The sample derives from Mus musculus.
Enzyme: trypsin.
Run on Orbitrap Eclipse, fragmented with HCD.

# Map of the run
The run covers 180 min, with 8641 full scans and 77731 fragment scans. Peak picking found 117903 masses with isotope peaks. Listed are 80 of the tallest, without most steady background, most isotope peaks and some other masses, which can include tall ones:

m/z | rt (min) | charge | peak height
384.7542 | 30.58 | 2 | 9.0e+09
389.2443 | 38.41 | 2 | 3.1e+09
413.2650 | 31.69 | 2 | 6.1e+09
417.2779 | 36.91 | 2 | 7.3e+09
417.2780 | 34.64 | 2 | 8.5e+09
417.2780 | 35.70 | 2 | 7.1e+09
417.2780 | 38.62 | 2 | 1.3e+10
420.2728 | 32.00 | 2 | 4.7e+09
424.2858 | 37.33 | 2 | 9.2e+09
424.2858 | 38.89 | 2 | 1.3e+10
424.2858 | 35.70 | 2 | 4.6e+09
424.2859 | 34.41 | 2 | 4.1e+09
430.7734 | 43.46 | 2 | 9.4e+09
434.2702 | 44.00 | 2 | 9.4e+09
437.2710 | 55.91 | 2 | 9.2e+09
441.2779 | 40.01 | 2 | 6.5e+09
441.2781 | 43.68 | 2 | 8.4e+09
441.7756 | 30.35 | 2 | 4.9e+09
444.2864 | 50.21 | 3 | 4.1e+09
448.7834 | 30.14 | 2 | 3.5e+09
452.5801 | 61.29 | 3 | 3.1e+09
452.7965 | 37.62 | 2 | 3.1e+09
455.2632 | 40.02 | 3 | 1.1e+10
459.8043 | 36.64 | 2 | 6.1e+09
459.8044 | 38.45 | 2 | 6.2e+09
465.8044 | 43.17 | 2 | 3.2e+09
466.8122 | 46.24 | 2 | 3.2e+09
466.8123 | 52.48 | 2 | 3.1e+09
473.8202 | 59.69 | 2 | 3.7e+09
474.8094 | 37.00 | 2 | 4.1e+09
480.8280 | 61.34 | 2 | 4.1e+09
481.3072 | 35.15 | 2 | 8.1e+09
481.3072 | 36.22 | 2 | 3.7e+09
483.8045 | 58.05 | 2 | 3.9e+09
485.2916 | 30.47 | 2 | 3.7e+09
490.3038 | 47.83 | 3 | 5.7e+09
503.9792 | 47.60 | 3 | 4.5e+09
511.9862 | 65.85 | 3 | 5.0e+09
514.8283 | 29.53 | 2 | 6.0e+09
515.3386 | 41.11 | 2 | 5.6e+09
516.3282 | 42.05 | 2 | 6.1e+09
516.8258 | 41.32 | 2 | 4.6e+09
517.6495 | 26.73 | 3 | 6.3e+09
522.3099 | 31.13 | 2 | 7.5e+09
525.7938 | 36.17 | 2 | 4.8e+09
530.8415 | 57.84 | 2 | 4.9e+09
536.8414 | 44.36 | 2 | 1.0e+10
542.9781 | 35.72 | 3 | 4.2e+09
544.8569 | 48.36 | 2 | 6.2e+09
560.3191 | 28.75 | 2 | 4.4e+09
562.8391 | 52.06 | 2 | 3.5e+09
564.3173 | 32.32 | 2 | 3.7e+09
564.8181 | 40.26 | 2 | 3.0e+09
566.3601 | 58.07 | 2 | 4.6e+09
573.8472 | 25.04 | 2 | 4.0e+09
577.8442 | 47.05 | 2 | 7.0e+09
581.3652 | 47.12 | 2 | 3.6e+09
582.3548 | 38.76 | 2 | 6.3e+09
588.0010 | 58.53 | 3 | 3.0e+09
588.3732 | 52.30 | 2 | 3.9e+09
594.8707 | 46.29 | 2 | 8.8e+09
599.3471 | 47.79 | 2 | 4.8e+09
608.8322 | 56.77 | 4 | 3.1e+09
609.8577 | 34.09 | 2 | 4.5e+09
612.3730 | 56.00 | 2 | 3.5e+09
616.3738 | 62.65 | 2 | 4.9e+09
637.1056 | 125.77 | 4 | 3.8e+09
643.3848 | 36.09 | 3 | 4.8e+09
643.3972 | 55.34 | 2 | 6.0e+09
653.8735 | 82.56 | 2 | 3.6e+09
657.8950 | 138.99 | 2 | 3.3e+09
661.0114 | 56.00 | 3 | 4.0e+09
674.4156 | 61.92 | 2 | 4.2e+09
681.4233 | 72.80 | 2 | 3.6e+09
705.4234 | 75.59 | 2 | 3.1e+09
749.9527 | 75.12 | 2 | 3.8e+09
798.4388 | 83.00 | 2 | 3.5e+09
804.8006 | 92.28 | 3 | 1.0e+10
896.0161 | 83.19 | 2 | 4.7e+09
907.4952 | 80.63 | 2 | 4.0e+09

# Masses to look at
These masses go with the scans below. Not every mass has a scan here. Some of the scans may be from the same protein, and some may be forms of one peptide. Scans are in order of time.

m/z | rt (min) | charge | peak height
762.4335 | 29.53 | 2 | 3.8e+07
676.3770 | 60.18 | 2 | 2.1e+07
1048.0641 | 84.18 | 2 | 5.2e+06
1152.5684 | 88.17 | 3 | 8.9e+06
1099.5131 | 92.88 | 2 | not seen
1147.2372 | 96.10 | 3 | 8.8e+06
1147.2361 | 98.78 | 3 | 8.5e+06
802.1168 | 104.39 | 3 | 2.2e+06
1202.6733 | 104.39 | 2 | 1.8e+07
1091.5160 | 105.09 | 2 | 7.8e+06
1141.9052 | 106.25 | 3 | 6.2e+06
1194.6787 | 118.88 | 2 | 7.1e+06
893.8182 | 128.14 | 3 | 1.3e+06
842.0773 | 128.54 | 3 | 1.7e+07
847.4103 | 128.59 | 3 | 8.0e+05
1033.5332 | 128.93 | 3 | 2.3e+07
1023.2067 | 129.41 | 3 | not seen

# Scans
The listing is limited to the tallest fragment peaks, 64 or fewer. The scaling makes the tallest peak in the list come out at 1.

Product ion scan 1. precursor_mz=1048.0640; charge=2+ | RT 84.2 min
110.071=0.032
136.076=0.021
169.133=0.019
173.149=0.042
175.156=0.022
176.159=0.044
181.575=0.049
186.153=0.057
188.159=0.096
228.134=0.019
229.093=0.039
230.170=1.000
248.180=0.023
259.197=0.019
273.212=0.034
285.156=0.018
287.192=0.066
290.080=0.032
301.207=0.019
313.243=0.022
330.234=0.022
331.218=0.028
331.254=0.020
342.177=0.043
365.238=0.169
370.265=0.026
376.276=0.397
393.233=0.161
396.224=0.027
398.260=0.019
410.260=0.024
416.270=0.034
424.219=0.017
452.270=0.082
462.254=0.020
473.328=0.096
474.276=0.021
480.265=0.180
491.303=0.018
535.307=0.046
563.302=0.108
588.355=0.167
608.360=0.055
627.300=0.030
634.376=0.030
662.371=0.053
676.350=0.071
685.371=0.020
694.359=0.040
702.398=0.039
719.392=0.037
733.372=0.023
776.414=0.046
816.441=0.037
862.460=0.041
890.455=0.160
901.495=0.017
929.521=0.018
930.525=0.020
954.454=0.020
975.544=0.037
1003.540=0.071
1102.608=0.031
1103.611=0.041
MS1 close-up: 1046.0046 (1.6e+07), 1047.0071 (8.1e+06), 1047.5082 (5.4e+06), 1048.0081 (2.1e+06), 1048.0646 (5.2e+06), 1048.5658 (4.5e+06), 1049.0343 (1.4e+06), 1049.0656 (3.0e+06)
Suggested sequence: [TMT6plex]-YSM[Oxidation]VGGNLVINNPDK[TMT6plex] (confident, 99%)
Protein: Contactin-1 (Cntn1, P12960)
What each peak is: 230.170 is whole tag | 376.276 is y1 | 480.265 is b2 | 365.238 is a1 | 588.355 is y3 | 393.233 is b1 | 890.455 is b7-CH4SO | 563.302 is b3-CH4SO | 452.270 is a2 | 1003.540 is b8-CH4SO | 662.371 is b4-CH4SO | 776.414 is b6-CH4SO | 342.177 is internal-INN | 1103.611 is b9-CH4SO M+1 | 229.093 is internal-GGN | 702.398 is y4 | 816.441 is y5 | 719.392 is b5-CH4SO | 1102.608 is b9-CH4SO | 627.300 is b3 | 474.276 is y2-NH3 | 136.076 is imm(Y) | 954.454 is b7 | 462.254 is b2-H2O | 930.525 is y6 M+1 | 685.371 is y4-NH3 | 491.303 is y2 | 285.156 is internal-GNL | 929.521 is y6

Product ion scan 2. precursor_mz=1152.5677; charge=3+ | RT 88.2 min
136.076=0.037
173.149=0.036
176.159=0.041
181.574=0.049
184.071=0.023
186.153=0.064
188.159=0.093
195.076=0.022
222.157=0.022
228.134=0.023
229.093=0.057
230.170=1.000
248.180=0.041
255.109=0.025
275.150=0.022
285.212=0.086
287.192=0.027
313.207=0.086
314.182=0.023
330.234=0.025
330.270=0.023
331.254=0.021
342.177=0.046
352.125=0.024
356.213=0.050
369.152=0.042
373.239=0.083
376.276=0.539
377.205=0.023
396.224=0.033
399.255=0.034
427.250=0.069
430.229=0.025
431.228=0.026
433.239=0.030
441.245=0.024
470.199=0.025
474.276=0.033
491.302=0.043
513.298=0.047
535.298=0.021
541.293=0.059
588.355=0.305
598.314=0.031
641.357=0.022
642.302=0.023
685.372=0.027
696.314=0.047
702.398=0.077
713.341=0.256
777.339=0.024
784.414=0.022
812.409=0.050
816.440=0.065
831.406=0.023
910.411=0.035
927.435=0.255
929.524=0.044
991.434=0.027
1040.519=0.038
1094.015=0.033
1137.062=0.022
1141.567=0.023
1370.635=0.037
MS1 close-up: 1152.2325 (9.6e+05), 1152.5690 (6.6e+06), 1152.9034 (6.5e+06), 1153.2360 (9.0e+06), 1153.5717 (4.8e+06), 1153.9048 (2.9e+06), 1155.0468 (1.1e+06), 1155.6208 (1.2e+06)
Against scan 1, the neutral mass is about 1360.57 Da heavier. Recurring here: that scan's y1, y2, y3, y4, y5 and y6.
Suggested sequence: [TMT6plex]-M[Oxidation]NNGDVDLTNDRYSM[Oxidation]VGGNLVINNPDK[TMT6plex] (probable, 90%)
Protein: Contactin-1 (Cntn1, P12960)
What each peak is: 230.170 is whole tag | 376.276 is y1 | 588.355 is y3 | 713.341 is b5-CH4SO | 927.435 is b7-CH4SO | 702.398 is y4 | 427.250 is b2-CH4SO | 816.440 is y5 | 541.293 is b3-CH4SO | 229.093 is internal-GGN | 812.409 is b6-CH4SO | 342.177 is internal-INN | 929.524 is y6 | 491.302 is y2 | 1040.519 is b8-CH4SO | 136.076 is imm(Y) | 1370.635 is b11-CH4SO | 474.276 is y2-NH3 | 598.314 is b4-CH4SO | 991.434 is b7 | 685.372 is y4-NH3 | 777.339 is b5 | 441.245 is internal-VINN | 377.205 is b1 | 1141.567 is b9-CH4SO

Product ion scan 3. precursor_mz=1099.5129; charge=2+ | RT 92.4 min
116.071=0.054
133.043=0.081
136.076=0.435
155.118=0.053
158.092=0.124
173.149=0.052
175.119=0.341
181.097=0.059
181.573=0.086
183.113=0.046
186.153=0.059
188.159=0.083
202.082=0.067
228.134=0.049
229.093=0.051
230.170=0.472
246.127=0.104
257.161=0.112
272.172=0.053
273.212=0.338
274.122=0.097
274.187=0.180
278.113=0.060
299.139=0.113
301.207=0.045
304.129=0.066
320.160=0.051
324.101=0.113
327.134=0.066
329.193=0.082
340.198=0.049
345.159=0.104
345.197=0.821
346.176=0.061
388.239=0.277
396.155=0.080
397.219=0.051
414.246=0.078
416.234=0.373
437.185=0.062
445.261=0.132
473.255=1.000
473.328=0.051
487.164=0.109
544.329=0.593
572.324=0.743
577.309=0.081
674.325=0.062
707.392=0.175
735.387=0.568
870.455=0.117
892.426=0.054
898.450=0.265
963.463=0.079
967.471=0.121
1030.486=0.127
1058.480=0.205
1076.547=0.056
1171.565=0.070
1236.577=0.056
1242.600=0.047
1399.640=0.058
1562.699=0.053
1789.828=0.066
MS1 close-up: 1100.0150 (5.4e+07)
Suggested sequence: [TMT6plex]-DAGVYYC[Carbamidomethyl]LASNNYGM[Oxidation]VR (confident, 99%)
Protein: Contactin-1 (Cntn1, P12960)
What each peak is: 473.255 is b3 | 345.197 is b1 | 572.324 is b4 | 544.329 is a4 | 735.387 is b5 | 230.170 is whole tag | 136.076 is imm(Y) | 416.234 is b2 | 175.119 is y1 | 388.239 is a2 | 898.450 is b6 | 1058.480 is b7 | 274.187 is y2 | 707.392 is a5 | 445.261 is a3 | 1030.486 is a7 | 158.092 is y1-NH3 | 870.455 is a6 | 299.139 is internal-YY-CO | 324.101 is internal-YC[Carbamidomethyl] | 257.161 is y2-NH3 | 487.164 is internal-YYC[Carbamidomethyl] | 246.127 is internal-C[Carbamidomethyl]L-CO | 345.159 is internal-C[Carbamidomethyl]LA | 274.122 is internal-C[Carbamidomethyl]L | 577.309 is y5-CH4SO | 133.043 is imm(C(cam)) | 963.463 is y9-CH4SO | 414.246 is y4-CH4SO | 1171.565 is b8 | 202.082 is internal-SN | 327.134 is internal-YY | 1789.828 is y16-CH4SO | 437.185 is internal-YC[Carbamidomethyl]L | 278.113 is internal-NY | 1399.640 is y12-CH4SO | 1236.577 is y11-CH4SO | 1076.547 is y10-CH4SO | 892.426 is y8-CH4SO | 1562.699 is y13-CH4SO | 320.160 is internal-GVY | 229.093 is internal-NN | 228.134 is internal-AGV | 1242.600 is b9

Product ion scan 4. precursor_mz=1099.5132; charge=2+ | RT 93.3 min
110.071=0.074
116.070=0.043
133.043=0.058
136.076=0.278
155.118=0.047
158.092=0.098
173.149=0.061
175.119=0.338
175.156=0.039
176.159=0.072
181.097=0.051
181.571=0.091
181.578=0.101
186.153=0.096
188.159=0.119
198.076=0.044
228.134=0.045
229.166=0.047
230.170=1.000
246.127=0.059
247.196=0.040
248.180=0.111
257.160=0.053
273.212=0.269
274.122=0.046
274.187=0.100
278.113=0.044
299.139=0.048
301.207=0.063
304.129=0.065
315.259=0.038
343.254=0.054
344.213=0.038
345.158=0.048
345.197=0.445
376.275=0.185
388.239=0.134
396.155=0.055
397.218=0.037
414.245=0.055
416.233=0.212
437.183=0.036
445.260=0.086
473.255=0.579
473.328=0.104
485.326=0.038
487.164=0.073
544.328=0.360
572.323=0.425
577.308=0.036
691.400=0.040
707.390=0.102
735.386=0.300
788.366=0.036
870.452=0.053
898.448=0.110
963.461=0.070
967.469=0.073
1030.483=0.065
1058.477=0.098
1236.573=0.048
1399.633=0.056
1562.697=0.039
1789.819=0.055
Same precursor as scan 3. Recurring here: that scan's b2, b3, b4, b5, b6, b7, y1 and y2.
Suggested sequence: [TMT6plex]-DAGVYYC[Carbamidomethyl]LASNNYGM[Oxidation]VR (confident, 99%)
Protein: Contactin-1 (Cntn1, P12960)
What each peak is: 230.170 is whole tag | 473.255 is b3 | 345.197 is b1 | 572.323 is b4 | 544.328 is a4 | 175.119 is y1 | 735.386 is b5 | 136.076 is imm(Y) | 416.233 is b2 | 388.239 is a2 | 898.448 is b6 | 707.390 is a5 | 274.187 is y2 | 158.092 is y1-NH3 | 1058.477 is b7 | 445.260 is a3 | 487.164 is internal-YYC[Carbamidomethyl] | 963.461 is y9-CH4SO | 1030.483 is a7 | 246.127 is internal-C[Carbamidomethyl]L-CO | 133.043 is imm(C(cam)) | 1399.633 is y12-CH4SO | 414.245 is y4-CH4SO | 1789.819 is y16-CH4SO | 257.160 is y2-NH3 | 870.452 is a6 | 1236.573 is y11-CH4SO | 345.158 is internal-C[Carbamidomethyl]LA | 274.122 is internal-C[Carbamidomethyl]L | 228.134 is internal-AGV | 278.113 is internal-NY | 1562.697 is y13-CH4SO | 437.183 is internal-YC[Carbamidomethyl]L | 577.308 is y5-CH4SO

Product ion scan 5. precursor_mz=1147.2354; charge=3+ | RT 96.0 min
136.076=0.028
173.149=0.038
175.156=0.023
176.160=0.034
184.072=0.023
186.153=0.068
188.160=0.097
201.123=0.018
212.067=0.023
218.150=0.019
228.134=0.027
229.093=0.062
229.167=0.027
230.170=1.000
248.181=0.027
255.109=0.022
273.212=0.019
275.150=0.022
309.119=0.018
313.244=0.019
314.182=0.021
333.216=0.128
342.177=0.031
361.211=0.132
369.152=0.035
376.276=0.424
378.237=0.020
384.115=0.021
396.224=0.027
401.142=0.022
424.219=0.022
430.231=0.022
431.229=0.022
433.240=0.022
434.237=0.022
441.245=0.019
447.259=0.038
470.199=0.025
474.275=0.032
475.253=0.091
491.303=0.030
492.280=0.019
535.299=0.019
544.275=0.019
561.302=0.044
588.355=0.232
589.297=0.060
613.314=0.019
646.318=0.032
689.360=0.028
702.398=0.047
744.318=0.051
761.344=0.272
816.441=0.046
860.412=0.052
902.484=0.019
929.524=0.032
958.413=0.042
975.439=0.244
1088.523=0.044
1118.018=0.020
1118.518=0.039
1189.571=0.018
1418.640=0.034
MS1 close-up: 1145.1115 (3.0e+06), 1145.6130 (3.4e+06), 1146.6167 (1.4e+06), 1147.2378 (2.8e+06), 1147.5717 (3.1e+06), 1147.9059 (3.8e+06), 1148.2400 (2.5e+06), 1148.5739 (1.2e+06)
Compared with scan 2, this peptide measures about 16.00 Da lighter. Recurring here: that scan's y1, y2, y3, y4, y5 and y6. Shifted by that mass: that scan's b1 to 361.211, b5 to 761.344, b7 to 975.439.
Suggested sequence: [TMT6plex]-MNNGDVDLTNDRYSM[Oxidation]VGGNLVINNPDK[TMT6plex] (confident, 99%)
Protein: Contactin-1 (Cntn1, P12960)
What each peak is: 230.170 is whole tag | 376.276 is y1 | 761.344 is b5 | 975.439 is b7 | 588.355 is y3 | 361.211 is b1 | 333.216 is a1 | 475.253 is b2 | 229.093 is internal-NN | 589.297 is b3 | 860.412 is b6 | 744.318 is b5-NH3 | 702.398 is y4 | 816.441 is y5 | 561.302 is a3 | 1088.523 is b8 | 958.413 is b7-NH3 | 447.259 is a2 | 1418.640 is b11 | 646.318 is b4 | 474.275 is y2-NH3 | 929.524 is y6 | 342.177 is internal-INN | 491.303 is y2 | 136.076 is imm(Y) | 228.134 is internal-NL | 401.142 is internal-NNGD | 441.245 is internal-VINN | 1189.571 is b9

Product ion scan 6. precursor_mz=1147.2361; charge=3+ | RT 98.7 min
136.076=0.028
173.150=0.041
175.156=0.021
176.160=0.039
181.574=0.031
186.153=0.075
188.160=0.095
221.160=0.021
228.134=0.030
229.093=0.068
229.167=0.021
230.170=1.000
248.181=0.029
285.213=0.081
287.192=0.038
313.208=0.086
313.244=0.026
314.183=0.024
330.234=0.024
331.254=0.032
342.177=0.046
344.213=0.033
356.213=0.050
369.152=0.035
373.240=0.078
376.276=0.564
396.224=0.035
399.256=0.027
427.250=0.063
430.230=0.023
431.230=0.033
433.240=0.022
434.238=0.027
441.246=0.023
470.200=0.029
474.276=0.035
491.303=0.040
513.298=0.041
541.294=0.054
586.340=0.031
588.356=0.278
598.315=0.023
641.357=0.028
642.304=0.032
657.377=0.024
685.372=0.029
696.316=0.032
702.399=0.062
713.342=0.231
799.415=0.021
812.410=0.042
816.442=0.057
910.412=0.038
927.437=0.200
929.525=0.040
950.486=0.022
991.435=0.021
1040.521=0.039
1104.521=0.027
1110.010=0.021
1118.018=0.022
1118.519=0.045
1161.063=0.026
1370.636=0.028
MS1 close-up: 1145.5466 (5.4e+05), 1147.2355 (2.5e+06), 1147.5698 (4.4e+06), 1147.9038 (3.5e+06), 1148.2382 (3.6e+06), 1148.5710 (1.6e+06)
The same precursor as scan 5, but 3 min later. A modification may sit on another residue here, which would move the fragments between the two sites. The peaks in common include that scan's y1, y2, y3, y4, y5 and y6.
Suggested sequence: [TMT6plex]-M[Oxidation]NNGDVDLTNDRYSMVGGNLVINNPDK[TMT6plex] (probable, 90%)
Protein: Contactin-1 (Cntn1, P12960)
What each peak is: 230.170 is whole tag | 376.276 is y1 | 588.356 is y3 | 713.342 is b5-CH4SO | 927.437 is b7-CH4SO | 229.093 is internal-GGN | 427.250 is b2-CH4SO | 702.399 is y4 | 816.442 is y5 | 541.294 is b3-CH4SO | 342.177 is internal-INN | 812.410 is b6-CH4SO | 929.525 is y6 | 491.303 is y2 | 1040.521 is b8-CH4SO | 474.276 is y2-NH3 | 1370.636 is b11-CH4SO | 136.076 is imm(Y) | 1104.521 is b8 | 598.315 is b4-CH4SO | 441.246 is internal-VINN | 991.435 is b7 | 799.415 is y5-NH3

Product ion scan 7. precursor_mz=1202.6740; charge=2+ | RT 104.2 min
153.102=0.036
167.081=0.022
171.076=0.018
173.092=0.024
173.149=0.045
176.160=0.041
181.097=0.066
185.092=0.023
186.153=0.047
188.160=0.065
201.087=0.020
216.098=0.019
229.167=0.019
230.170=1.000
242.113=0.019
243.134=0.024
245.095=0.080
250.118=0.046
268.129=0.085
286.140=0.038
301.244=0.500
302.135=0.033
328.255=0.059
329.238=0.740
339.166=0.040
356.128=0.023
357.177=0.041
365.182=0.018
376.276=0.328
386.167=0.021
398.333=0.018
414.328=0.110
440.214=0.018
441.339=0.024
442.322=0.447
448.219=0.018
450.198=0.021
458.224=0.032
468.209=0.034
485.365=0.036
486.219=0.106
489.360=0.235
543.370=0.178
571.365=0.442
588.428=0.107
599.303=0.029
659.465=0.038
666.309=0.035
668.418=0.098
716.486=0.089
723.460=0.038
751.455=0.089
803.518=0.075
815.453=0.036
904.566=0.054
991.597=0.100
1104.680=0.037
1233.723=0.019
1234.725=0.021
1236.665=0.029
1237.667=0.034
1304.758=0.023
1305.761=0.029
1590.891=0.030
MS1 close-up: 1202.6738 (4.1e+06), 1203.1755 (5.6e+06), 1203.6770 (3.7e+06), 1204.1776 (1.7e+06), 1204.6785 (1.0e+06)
Suggested sequence: [TMT6plex]-VLEPM[Oxidation]PSTAEISTSGAVLK[TMT6plex] (confident, 99%)
Protein: Contactin-1 (Cntn1, P12960)
What each peak is: 230.170 is whole tag | 329.238 is b1 | 301.244 is a1 | 442.322 is b2 | 571.365 is b3 | 376.276 is y1 | 489.360 is y2 | 543.370 is a3 | 414.328 is a2 | 588.428 is y3 | 486.219 is internal-PSTAE | 991.597 is y8 | 668.418 is b4 | 751.455 is b5-CH4SO | 716.486 is y5 | 268.129 is internal-PST-H2O | 245.095 is internal-PM[Oxidation] | 803.518 is y6 | 904.566 is y7 | 357.177 is internal-PSTA | 286.140 is internal-PST | 659.465 is y4 | 1104.680 is y9 | 815.453 is b5 | 1237.667 is b10-CH4SO M+1 | 302.135 is internal-TAE | 599.303 is internal-PSTAEI | 1236.665 is b10-CH4SO | 1305.761 is y11 M+1 | 243.134 is internal-LE | 173.092 is internal-TA | 185.092 is internal-PS | 1304.758 is y11 | 167.081 is internal-PS-H2O | 1234.725 is y10 M+1 | 201.087 is internal-AE | 1233.723 is y10 | 216.098 is internal-SGA

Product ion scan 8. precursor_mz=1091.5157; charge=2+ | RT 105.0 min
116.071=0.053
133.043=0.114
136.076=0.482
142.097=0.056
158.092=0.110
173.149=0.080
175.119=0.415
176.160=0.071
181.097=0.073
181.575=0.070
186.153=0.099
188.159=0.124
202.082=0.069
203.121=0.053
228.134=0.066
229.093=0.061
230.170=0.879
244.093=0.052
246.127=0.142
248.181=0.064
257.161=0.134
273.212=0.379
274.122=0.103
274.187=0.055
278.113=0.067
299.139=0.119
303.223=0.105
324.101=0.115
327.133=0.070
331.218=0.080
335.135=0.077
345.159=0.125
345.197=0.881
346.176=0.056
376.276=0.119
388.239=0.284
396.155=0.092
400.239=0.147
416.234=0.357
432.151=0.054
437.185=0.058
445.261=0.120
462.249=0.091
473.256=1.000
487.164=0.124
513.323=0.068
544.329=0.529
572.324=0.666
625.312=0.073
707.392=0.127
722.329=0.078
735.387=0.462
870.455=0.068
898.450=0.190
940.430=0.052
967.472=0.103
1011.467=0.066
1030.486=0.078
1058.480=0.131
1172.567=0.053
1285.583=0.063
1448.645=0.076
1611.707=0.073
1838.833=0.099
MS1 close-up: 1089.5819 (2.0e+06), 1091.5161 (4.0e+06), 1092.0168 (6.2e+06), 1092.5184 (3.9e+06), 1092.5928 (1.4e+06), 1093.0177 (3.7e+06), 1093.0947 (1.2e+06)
Against scan 3, the neutral mass is about 15.99 Da lighter. Recurring here: that scan's b2, b3, b4, b5, b6, b7, y1 and y2.
Suggested sequence: [TMT6plex]-DAGVYYC[Carbamidomethyl]LASNNYGMVR (confident, 99%)
Protein: Contactin-1 (Cntn1, P12960)
What each peak is: 473.256 is b3 | 345.197 is b1 | 230.170 is whole tag | 572.324 is b4 | 544.329 is a4 | 136.076 is imm(Y) | 735.387 is b5 | 175.119 is y1 | 416.234 is b2 | 388.239 is a2 | 898.450 is b6 | 246.127 is internal-C[Carbamidomethyl]L-CO | 257.161 is y2-NH3 | 1058.480 is b7 | 707.392 is a5 | 345.159 is internal-C[Carbamidomethyl]LA | 487.164 is internal-YYC[Carbamidomethyl] | 445.261 is a3 | 299.139 is internal-YY-CO | 324.101 is internal-YC[Carbamidomethyl] | 133.043 is imm(C(cam)) | 158.092 is y1-NH3 | 274.122 is internal-C[Carbamidomethyl]L | 462.249 is y4 | 1030.486 is a7 | 722.329 is y6-NH3 | 335.135 is internal-NYG | 625.312 is y5 | 327.133 is internal-YY | 202.082 is internal-SN | 870.455 is a6 | 278.113 is internal-NY | 1011.467 is y9 | 228.134 is internal-AGV | 229.093 is internal-NN | 437.185 is internal-YC[Carbamidomethyl]L | 274.187 is y2 | 940.430 is y8

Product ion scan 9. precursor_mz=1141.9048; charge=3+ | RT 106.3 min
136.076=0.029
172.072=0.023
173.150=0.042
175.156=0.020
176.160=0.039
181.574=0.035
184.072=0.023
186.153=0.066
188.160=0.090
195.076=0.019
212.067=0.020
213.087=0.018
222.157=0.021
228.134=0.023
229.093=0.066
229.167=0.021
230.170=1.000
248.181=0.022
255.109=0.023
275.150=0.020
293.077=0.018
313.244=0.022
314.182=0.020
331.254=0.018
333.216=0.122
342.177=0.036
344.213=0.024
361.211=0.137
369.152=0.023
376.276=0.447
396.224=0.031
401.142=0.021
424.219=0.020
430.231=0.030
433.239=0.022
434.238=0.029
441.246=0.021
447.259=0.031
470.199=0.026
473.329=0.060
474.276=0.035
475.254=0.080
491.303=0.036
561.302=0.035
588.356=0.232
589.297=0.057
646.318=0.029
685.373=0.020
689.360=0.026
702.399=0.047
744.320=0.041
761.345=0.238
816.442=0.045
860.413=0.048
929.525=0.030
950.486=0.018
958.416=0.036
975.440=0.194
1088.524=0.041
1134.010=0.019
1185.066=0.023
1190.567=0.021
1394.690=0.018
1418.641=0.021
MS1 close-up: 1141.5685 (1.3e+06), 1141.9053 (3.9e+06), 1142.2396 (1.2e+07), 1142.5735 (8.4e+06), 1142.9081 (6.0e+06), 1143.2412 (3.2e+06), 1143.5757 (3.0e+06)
Against scan 5, the neutral mass is about 15.99 Da lighter. The peaks in common include that scan's b8, b11, y1, y2, y3, y4, y5 and y6.
Suggested sequence: [TMT6plex]-MNNGDVDLTNDRYSMVGGNLVINNPDK[TMT6plex] (confident, 99%)
Protein: Contactin-1 (Cntn1, P12960)
What each peak is: 230.170 is whole tag | 376.276 is y1 | 761.345 is b5 | 588.356 is y3 | 975.440 is b7 | 361.211 is b1 | 333.216 is a1 | 475.254 is b2 | 229.093 is internal-NN | 589.297 is b3 | 860.413 is b6 | 702.399 is y4 | 816.442 is y5 | 1088.524 is b8 | 744.320 is b5-NH3 | 342.177 is internal-INN | 958.416 is b7-NH3 | 491.303 is y2 | 474.276 is y2-NH3 | 561.302 is a3 | 447.259 is a2 | 929.525 is y6 | 646.318 is b4 | 136.076 is imm(Y) | 228.134 is internal-NL | 172.072 is internal-NG | 441.246 is internal-VINN | 1418.641 is b11 | 401.142 is internal-NNGD | 213.087 is internal-PD

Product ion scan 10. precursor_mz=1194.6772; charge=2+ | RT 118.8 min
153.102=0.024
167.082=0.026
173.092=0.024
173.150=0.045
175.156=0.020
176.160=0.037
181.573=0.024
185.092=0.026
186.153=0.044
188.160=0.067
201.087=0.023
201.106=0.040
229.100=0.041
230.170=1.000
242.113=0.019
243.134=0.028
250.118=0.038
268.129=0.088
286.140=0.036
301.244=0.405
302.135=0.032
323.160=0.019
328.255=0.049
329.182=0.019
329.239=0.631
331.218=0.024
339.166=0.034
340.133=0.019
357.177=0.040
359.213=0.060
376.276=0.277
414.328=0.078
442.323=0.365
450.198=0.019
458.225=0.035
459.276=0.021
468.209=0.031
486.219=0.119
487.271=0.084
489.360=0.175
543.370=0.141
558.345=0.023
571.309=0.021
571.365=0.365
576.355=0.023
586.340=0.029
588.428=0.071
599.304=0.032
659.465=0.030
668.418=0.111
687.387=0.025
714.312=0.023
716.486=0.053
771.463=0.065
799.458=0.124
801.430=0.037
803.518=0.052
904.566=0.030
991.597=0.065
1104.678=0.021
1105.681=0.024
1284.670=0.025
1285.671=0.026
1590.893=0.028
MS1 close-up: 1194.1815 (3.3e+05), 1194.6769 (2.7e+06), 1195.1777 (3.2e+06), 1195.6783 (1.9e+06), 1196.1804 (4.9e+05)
Relative to scan 7, the neutral mass is about 15.99 Da lighter. Recurring here: scan 7's y2, y3, y4, y5, y6, y7, y8 and y9. Moved by the same mass: scan 7's b5 to 799.458.
Suggested sequence: [TMT6plex]-VLEPMPSTAEISTSGAVLK[TMT6plex] (confident, 99%)
Protein: Contactin-1 (Cntn1, P12960)
What each peak is: 230.170 is whole tag | 329.239 is b1 | 301.244 is a1 | 442.323 is b2 | 571.365 is b3 | 376.276 is y1 | 489.360 is y2 | 543.370 is a3 | 799.458 is b5 | 486.219 is internal-PSTAE | 668.418 is b4 | 268.129 is internal-PST-H2O | 414.328 is a2 | 588.428 is y3 | 771.463 is a5 | 991.597 is y8 | 716.486 is y5 | 803.518 is y6 | 229.100 is internal-PM | 201.106 is internal-PM-CO | 357.177 is internal-PSTA | 286.140 is internal-PST | 302.135 is internal-TAE | 599.304 is internal-PSTAEI | 659.465 is y4 | 904.566 is y7 | 243.134 is internal-LE | 185.092 is internal-PS | 1285.671 is b10 M+1 | 167.082 is internal-PS-H2O | 1284.670 is b10 | 173.092 is internal-TA | 1105.681 is y9 M+1 | 201.087 is internal-AE | 1104.678 is y9

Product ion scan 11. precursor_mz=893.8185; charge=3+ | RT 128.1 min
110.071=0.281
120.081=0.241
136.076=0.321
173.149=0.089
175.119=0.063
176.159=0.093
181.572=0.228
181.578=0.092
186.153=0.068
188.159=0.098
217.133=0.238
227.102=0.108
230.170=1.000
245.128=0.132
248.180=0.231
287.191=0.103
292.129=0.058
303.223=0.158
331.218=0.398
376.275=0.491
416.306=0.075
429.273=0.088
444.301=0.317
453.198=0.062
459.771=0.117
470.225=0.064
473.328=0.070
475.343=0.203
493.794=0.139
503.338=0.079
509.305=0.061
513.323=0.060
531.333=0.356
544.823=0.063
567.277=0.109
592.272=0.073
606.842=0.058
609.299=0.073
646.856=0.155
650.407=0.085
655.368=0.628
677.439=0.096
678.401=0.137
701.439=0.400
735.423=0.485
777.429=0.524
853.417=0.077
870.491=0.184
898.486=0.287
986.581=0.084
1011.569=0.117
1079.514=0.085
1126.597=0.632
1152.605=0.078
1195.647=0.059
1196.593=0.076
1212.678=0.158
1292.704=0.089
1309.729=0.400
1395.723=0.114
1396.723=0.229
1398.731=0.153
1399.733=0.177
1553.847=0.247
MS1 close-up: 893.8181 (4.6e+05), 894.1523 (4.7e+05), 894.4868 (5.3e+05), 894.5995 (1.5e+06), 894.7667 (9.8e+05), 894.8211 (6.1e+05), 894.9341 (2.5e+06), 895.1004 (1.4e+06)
Suggested sequence: [TMT6plex]-TLSFGYLDPFPPEERPEVK[TMT6plex] (confident, 99%)
Protein: Contactin-1 (Cntn1, P12960)
What each peak is: 230.170 is whole tag | 1126.597 is b8 | 655.368 is y9²⁺ | 777.429 is y11²⁺ | 376.275 is y1 | 735.423 is b5 | 701.439 is y4 | 1309.729 is y9 | 331.218 is b1 | 531.333 is b3 | 136.076 is imm(Y) | 444.301 is b2 | 898.486 is b6 | 1553.847 is y11 | 120.081 is imm(F) | 217.133 is internal-PF-CO | 475.343 is y2 | 870.491 is a6 | 303.223 is a1 | 1212.678 is y8 | 646.856 is y9-NH3²⁺ | 493.794 is y6²⁺ | 678.401 is b4 | 245.128 is internal-PF | 1011.569 is b7 | 227.102 is internal-PE | 1292.704 is y9-NH3 | 429.273 is y5²⁺ | 650.407 is a4 | 986.581 is y6 | 503.338 is a3 | 416.306 is a2 | 609.299 is internal-PPEER | 453.198 is internal-PPEE | 513.323 is b3-H2O | 1195.647 is y8-NH3 | 292.129 is internal-SFG | 606.842 is y8²⁺

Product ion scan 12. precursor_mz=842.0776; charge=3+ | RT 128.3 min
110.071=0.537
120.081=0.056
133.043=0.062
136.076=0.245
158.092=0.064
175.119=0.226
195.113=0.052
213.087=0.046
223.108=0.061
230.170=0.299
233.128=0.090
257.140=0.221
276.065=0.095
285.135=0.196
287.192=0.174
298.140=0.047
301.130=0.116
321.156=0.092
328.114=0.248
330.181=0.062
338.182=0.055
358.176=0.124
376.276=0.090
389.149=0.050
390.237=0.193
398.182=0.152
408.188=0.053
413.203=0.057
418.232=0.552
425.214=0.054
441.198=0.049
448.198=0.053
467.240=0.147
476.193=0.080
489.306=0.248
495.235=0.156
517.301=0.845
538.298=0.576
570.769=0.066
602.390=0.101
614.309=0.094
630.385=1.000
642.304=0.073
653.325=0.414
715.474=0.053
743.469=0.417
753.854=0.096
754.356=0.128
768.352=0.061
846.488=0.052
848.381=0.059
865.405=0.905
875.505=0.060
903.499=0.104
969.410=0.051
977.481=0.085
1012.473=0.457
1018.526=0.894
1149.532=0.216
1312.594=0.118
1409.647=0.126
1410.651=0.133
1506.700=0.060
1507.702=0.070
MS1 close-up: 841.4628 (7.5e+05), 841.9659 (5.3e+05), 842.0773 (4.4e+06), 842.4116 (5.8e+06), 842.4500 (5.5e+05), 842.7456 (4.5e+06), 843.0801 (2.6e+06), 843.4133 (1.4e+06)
Suggested sequence: [TMT6plex]-GMVLLC[Carbamidomethyl]DPPYHFPDDLSYR (confident, 99%)
Protein: Contactin-1 (Cntn1, P12960)
What each peak is: 630.385 is b4 | 865.405 is y7 | 1018.526 is b7 | 517.301 is b3 | 538.298 is y4 | 418.232 is b2 | 110.071 is imm(H) | 1012.473 is y8 | 743.469 is b5 | 653.325 is y5 | 230.170 is whole tag | 328.114 is internal-PDD | 489.306 is a3 | 136.076 is imm(Y) | 175.119 is y1 | 257.140 is internal-HF-CO | 1149.532 is y9 | 285.135 is internal-HF | 390.237 is a2 | 287.192 is b1 | 495.235 is internal-PPYH | 398.182 is internal-PYH | 1410.651 is y11 M+1 | 754.356 is y12²⁺ M+1 | 1409.647 is y11 | 358.176 is internal-PPY | 1312.594 is y10 | 301.130 is internal-YH | 903.499 is b6 | 602.390 is a4 | 753.854 is y12²⁺ | 276.065 is internal-C[Carbamidomethyl]D | 321.156 is y2-NH3 | 642.304 is internal-PPYHF | 1507.702 is y12 M+1 | 158.092 is y1-NH3 | 133.043 is imm(C(cam)) | 768.352 is y6 | 1506.700 is y12 | 875.505 is a6 | 848.381 is y7-NH3 | 120.081 is imm(F) | 338.182 is y2 | 425.214 is y3 | 448.198 is internal-YHF | 408.188 is y3-NH3 | 715.474 is a5 | 195.113 is internal-PP | 389.149 is internal-LC[Carbamidomethyl]D | 441.198 is internal-PDDL | 213.087 is internal-DP

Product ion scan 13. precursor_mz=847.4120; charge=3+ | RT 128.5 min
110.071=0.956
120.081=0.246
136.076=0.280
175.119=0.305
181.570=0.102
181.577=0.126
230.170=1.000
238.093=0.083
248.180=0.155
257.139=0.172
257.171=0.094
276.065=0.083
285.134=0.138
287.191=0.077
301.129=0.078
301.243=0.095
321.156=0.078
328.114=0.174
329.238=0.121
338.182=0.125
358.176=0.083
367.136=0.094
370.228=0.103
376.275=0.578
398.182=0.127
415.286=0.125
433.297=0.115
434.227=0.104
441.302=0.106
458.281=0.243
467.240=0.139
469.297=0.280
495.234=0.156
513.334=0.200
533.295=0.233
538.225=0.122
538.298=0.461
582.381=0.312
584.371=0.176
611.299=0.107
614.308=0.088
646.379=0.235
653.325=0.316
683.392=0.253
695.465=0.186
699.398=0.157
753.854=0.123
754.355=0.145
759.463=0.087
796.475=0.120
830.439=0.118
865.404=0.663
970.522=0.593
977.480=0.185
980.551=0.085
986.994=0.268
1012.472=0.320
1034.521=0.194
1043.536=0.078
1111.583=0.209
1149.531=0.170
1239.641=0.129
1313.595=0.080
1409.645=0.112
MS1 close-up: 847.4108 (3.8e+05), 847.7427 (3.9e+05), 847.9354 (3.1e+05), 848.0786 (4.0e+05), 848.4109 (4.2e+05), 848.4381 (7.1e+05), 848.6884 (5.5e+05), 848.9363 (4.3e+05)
Relative to scan 12, this peptide measures about 16.00 Da heavier. Shared peaks include scan 12's y2, y4, y5, y7, y8, y9, y11 and y12²⁺. Moved by the same mass: scan 12's b2 to 434.227, b3 to 533.295, b4 to 646.379, b5 to 759.463, b7 to 1034.521.
Suggested sequence: [TMT6plex]-GM[Oxidation]VLLC[Carbamidomethyl]DPPYHFPDDLSYR (confident, 99%)
Protein: Contactin-1 (Cntn1, P12960)
What each peak is: 230.170 is whole tag | 110.071 is imm(H) | 865.404 is y7 | 970.522 is b7-CH4SO | 538.298 is y4 | 1012.472 is y8 | 653.325 is y5 | 582.381 is b4-CH4SO | 175.119 is y1 | 136.076 is imm(Y) | 469.297 is b3-CH4SO | 120.081 is imm(F) | 646.379 is b4 | 533.295 is b3 | 1034.521 is b7 | 695.465 is b5-CH4SO | 328.114 is internal-PDD | 1149.531 is y9 | 495.234 is internal-PPYH | 754.355 is y12²⁺ M+1 | 398.182 is internal-PYH | 338.182 is y2 | 753.854 is y12²⁺ | 1409.645 is y11 | 434.227 is b2 | 370.228 is b2-CH4SO | 759.463 is b5 | 358.176 is internal-PPY | 321.156 is y2-NH3 | 287.191 is b1
Probable second peptide in the scan: [TMT6plex]-VEPQLAEDQPVHGDLDLVM[Oxidation]NLMDAHK[TMT6plex] (4+), giving 376.275 is y1 | 458.281 is b2 | 513.334 is y2 | 584.371 is y3 | 683.392 is b4 | 699.398 is y4 | 796.475 is b5 | 830.439 is y5 | 1111.583 is b8 | 1239.641 is b9

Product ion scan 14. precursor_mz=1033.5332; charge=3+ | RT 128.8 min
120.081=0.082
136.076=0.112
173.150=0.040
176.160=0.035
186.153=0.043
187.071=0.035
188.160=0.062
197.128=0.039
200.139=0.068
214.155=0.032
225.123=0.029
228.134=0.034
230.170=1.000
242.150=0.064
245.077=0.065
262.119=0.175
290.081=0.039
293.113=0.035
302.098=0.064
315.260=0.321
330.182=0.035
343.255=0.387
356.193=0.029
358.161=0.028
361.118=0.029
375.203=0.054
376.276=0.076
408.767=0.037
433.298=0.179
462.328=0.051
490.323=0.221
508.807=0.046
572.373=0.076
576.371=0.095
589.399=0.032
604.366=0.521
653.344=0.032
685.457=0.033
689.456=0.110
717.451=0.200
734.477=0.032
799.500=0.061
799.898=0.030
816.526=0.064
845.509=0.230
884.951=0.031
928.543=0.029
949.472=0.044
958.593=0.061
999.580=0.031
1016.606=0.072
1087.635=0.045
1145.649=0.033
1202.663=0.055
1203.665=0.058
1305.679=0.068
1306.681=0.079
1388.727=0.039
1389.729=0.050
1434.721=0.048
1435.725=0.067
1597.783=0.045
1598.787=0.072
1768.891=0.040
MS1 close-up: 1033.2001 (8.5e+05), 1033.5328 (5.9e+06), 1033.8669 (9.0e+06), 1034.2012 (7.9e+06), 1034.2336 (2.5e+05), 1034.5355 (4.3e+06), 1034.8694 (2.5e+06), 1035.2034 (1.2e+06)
Suggested sequence: [TMT6plex]-IFNIQLEDEGLYEC[Carbamidomethyl]EAENIRGK[TMT6plex] (confident, 99%)
Protein: Contactin-1 (Cntn1, P12960)
What each peak is: 230.170 is whole tag | 604.366 is b3 | 343.255 is b1 | 315.260 is a1 | 845.509 is b5 | 490.323 is b2 | 717.451 is b4 | 433.298 is y2 | 262.119 is internal-FN | 136.076 is imm(Y) | 689.456 is a4 | 576.371 is a3 | 120.081 is imm(F) | 1306.681 is y9 M+1 | 572.373 is y3-NH3 | 376.276 is y1 | 1016.606 is y7 | 1598.787 is y11 M+1 | 1305.679 is y9 | 200.139 is internal-NI-CO | 1435.725 is y10 M+1 | 245.077 is internal-ED | 302.098 is internal-DEG | 816.526 is y5 | 242.150 is internal-IQ | 958.593 is b6 | 799.500 is y5-NH3 | 1203.665 is b8 M+1 | 1202.663 is b8 | 375.203 is internal-FNI | 462.328 is a2 | 1389.729 is b10 M+1 | 1434.721 is y10 | 508.807 is y7²⁺ | 1597.783 is y11 | 1087.635 is b7 | 1388.727 is b10 | 290.081 is internal-EC[Carbamidomethyl] | 408.767 is y5²⁺ | 187.071 is internal-EG | 293.113 is internal-YE | 228.134 is internal-NI | 685.457 is y4-NH3 | 1145.649 is y8 | 214.155 is internal-IQ-CO | 653.344 is y9²⁺ | 589.399 is y3 | 999.580 is y7-NH3 | 928.543 is y6-NH3 | 361.118 is internal-C[Carbamidomethyl]EA | 356.193 is internal-NIQ | 358.161 is internal-LED

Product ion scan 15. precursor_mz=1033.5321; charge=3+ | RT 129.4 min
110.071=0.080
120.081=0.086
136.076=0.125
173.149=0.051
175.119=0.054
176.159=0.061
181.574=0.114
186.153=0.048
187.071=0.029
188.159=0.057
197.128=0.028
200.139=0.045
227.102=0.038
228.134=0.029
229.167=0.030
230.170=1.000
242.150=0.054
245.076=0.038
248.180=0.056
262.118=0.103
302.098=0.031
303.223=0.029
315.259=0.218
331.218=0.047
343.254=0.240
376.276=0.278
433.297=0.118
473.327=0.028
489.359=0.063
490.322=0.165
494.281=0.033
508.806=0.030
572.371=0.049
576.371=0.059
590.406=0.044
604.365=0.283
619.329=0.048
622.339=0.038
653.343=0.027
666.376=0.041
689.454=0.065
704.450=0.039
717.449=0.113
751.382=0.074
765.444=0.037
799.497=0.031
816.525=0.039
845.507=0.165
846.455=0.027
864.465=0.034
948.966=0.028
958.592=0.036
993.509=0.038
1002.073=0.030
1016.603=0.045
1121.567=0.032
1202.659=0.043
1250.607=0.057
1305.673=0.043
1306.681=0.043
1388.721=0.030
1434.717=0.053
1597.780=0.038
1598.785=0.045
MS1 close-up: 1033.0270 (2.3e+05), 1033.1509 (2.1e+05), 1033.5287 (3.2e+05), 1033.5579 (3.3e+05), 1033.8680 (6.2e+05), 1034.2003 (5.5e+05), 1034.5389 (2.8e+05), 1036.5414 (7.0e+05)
Same precursor as scan 14. Recurring here: that scan's y2, y5, y7, y7²⁺, y9, y9²⁺, y10 and y11.
Suggested sequence: [TMT6plex]-IFNIQLEDEGLYEC[Carbamidomethyl]EAENIRGK[TMT6plex] (confident, 99%)
Protein: Contactin-1 (Cntn1, P12960)
What each peak is: 230.170 is whole tag | 604.365 is b3 | 376.276 is y1 | 343.254 is b1 | 315.259 is a1 | 845.507 is b5 | 490.322 is b2 | 136.076 is imm(Y) | 433.297 is y2 | 717.449 is b4 | 262.118 is internal-FN | 120.081 is imm(F) | 689.454 is a4 | 576.371 is a3 | 242.150 is internal-IQ | 1434.717 is y10 | 572.371 is y3-NH3 | 1598.785 is y11 M+1 | 1016.603 is y7 | 200.139 is internal-NI-CO | 1306.681 is y9 M+1 | 1202.659 is b8 | 1305.673 is y9 | 816.525 is y5 | 1597.780 is y11 | 245.076 is internal-ED | 958.592 is b6 | 302.098 is internal-DEG | 799.497 is y5-NH3 | 1388.721 is b10 | 508.806 is y7²⁺ | 228.134 is internal-NI | 187.071 is internal-EG | 948.966 is y14²⁺ | 653.343 is y9²⁺
Probable second peptide in the scan: [TMT6plex]-TYQELEQEINTLK[TMT6plex] (2+), giving 489.359 is y2 | 494.281 is b2 | 590.406 is y3 | 622.339 is b3 | 704.450 is y4 | 751.382 is b4 | 864.465 is b5 | 993.509 is b6 | 1121.567 is b7 | 1250.607 is b8

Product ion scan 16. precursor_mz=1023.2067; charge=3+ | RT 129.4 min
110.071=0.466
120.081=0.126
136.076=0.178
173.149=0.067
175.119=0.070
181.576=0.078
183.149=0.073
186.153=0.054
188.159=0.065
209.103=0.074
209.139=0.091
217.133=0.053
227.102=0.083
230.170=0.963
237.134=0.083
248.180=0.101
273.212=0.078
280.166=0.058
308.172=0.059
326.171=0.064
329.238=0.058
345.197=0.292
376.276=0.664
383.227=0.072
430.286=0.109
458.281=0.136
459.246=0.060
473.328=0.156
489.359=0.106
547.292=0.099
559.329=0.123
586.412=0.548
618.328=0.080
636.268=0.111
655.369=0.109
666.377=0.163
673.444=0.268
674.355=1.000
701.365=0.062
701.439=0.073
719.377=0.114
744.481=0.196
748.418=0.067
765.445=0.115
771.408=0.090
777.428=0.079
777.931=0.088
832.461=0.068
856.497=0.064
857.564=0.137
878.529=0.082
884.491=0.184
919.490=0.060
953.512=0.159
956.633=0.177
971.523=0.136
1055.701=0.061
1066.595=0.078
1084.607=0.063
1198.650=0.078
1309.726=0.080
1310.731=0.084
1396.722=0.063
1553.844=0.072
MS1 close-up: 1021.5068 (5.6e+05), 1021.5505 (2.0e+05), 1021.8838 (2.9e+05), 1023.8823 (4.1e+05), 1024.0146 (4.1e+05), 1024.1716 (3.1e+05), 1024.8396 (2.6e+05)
Compared with scan 11, the neutral mass is about 388.16 Da heavier. Recurring here: that scan's y1, y4, y9, y9²⁺, y11 and y11²⁺. Shifted by that mass: scan 11's b1 to 719.377 (b5 here), b2 to 832.461 (b6 here), b3 to 919.490 (b7 here).
Suggested sequence: [TMT6plex]-STEATLSFGYLDPFPPEERPEVK[TMT6plex] (probable, 90%)
Protein: Contactin-1 (Cntn1, P12960)
What each peak is: 230.170 is whole tag | 376.276 is y1 | 136.076 is imm(Y) | 120.081 is imm(F) | 719.377 is b5 | 655.369 is y9²⁺ | 547.292 is b3 | 777.931 is y11²⁺ M+1 | 1310.731 is y9 M+1 | 1309.726 is y9 | 618.328 is b4 | 777.428 is y11²⁺ | 701.439 is y4 | 1553.844 is y11 | 832.461 is b6 | 701.365 is b5-H2O | 919.490 is b7
Probable second peptide in the scan: [TMT6plex]-DITDPLSLNTC[Carbamidomethyl]TDEAHVVLASPLK[TMT6plex] (3+), giving 458.281 is b2 | 489.359 is y2 | 559.329 is b3 | 586.412 is y3 | 673.444 is y4 | 674.355 is b4 | 744.481 is y5 | 771.408 is b5 | 857.564 is y6 | 884.491 is b6 | 956.633 is y7 | 971.523 is b7 | 1055.701 is y8 | 1084.607 is b8 | 1198.650 is b9

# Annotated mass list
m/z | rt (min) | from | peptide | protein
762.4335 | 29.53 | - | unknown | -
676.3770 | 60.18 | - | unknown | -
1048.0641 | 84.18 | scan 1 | [TMT6plex]-YSM[Oxidation]VGGNLVINNPDK[TMT6plex] | Cntn1
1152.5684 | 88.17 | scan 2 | [TMT6plex]-M[Oxidation]NNGDVDLTNDRYSM[Oxidation]VGGNLVINNPDK[TMT6plex] | Cntn1
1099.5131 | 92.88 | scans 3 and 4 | [TMT6plex]-DAGVYYC[Carbamidomethyl]LASNNYGM[Oxidation]VR | Cntn1
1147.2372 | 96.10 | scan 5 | [TMT6plex]-MNNGDVDLTNDRYSM[Oxidation]VGGNLVINNPDK[TMT6plex] | Cntn1
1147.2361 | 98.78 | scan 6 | [TMT6plex]-M[Oxidation]NNGDVDLTNDRYSMVGGNLVINNPDK[TMT6plex] | Cntn1
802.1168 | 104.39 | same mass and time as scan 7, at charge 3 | [TMT6plex]-VLEPM[Oxidation]PSTAEISTSGAVLK[TMT6plex] | Cntn1
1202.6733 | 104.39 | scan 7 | [TMT6plex]-VLEPM[Oxidation]PSTAEISTSGAVLK[TMT6plex] | Cntn1
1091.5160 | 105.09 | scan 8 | [TMT6plex]-DAGVYYC[Carbamidomethyl]LASNNYGMVR | Cntn1
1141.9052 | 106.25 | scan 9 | [TMT6plex]-MNNGDVDLTNDRYSMVGGNLVINNPDK[TMT6plex] | Cntn1
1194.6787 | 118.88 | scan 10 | [TMT6plex]-VLEPMPSTAEISTSGAVLK[TMT6plex] | Cntn1
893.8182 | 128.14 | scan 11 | [TMT6plex]-TLSFGYLDPFPPEERPEVK[TMT6plex] | Cntn1
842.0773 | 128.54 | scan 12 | [TMT6plex]-GMVLLC[Carbamidomethyl]DPPYHFPDDLSYR | Cntn1
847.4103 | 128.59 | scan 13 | [TMT6plex]-GM[Oxidation]VLLC[Carbamidomethyl]DPPYHFPDDLSYR | Cntn1
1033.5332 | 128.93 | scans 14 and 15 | [TMT6plex]-IFNIQLEDEGLYEC[Carbamidomethyl]EAENIRGK[TMT6plex] | Cntn1
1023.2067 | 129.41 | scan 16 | [TMT6plex]-STEATLSFGYLDPFPPEERPEVK[TMT6plex] | Cntn1

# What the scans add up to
- Scans 1, 2, 3, 4, 5, 6, 7, 8, 9, 10, 11, 12, 13, 14, 15 and 16: 8 peptides of Contactin-1 (Cntn1, P12960). These scans cover residues 79-105, 108-147, 153-171 and 278-318 of its 1020 residues.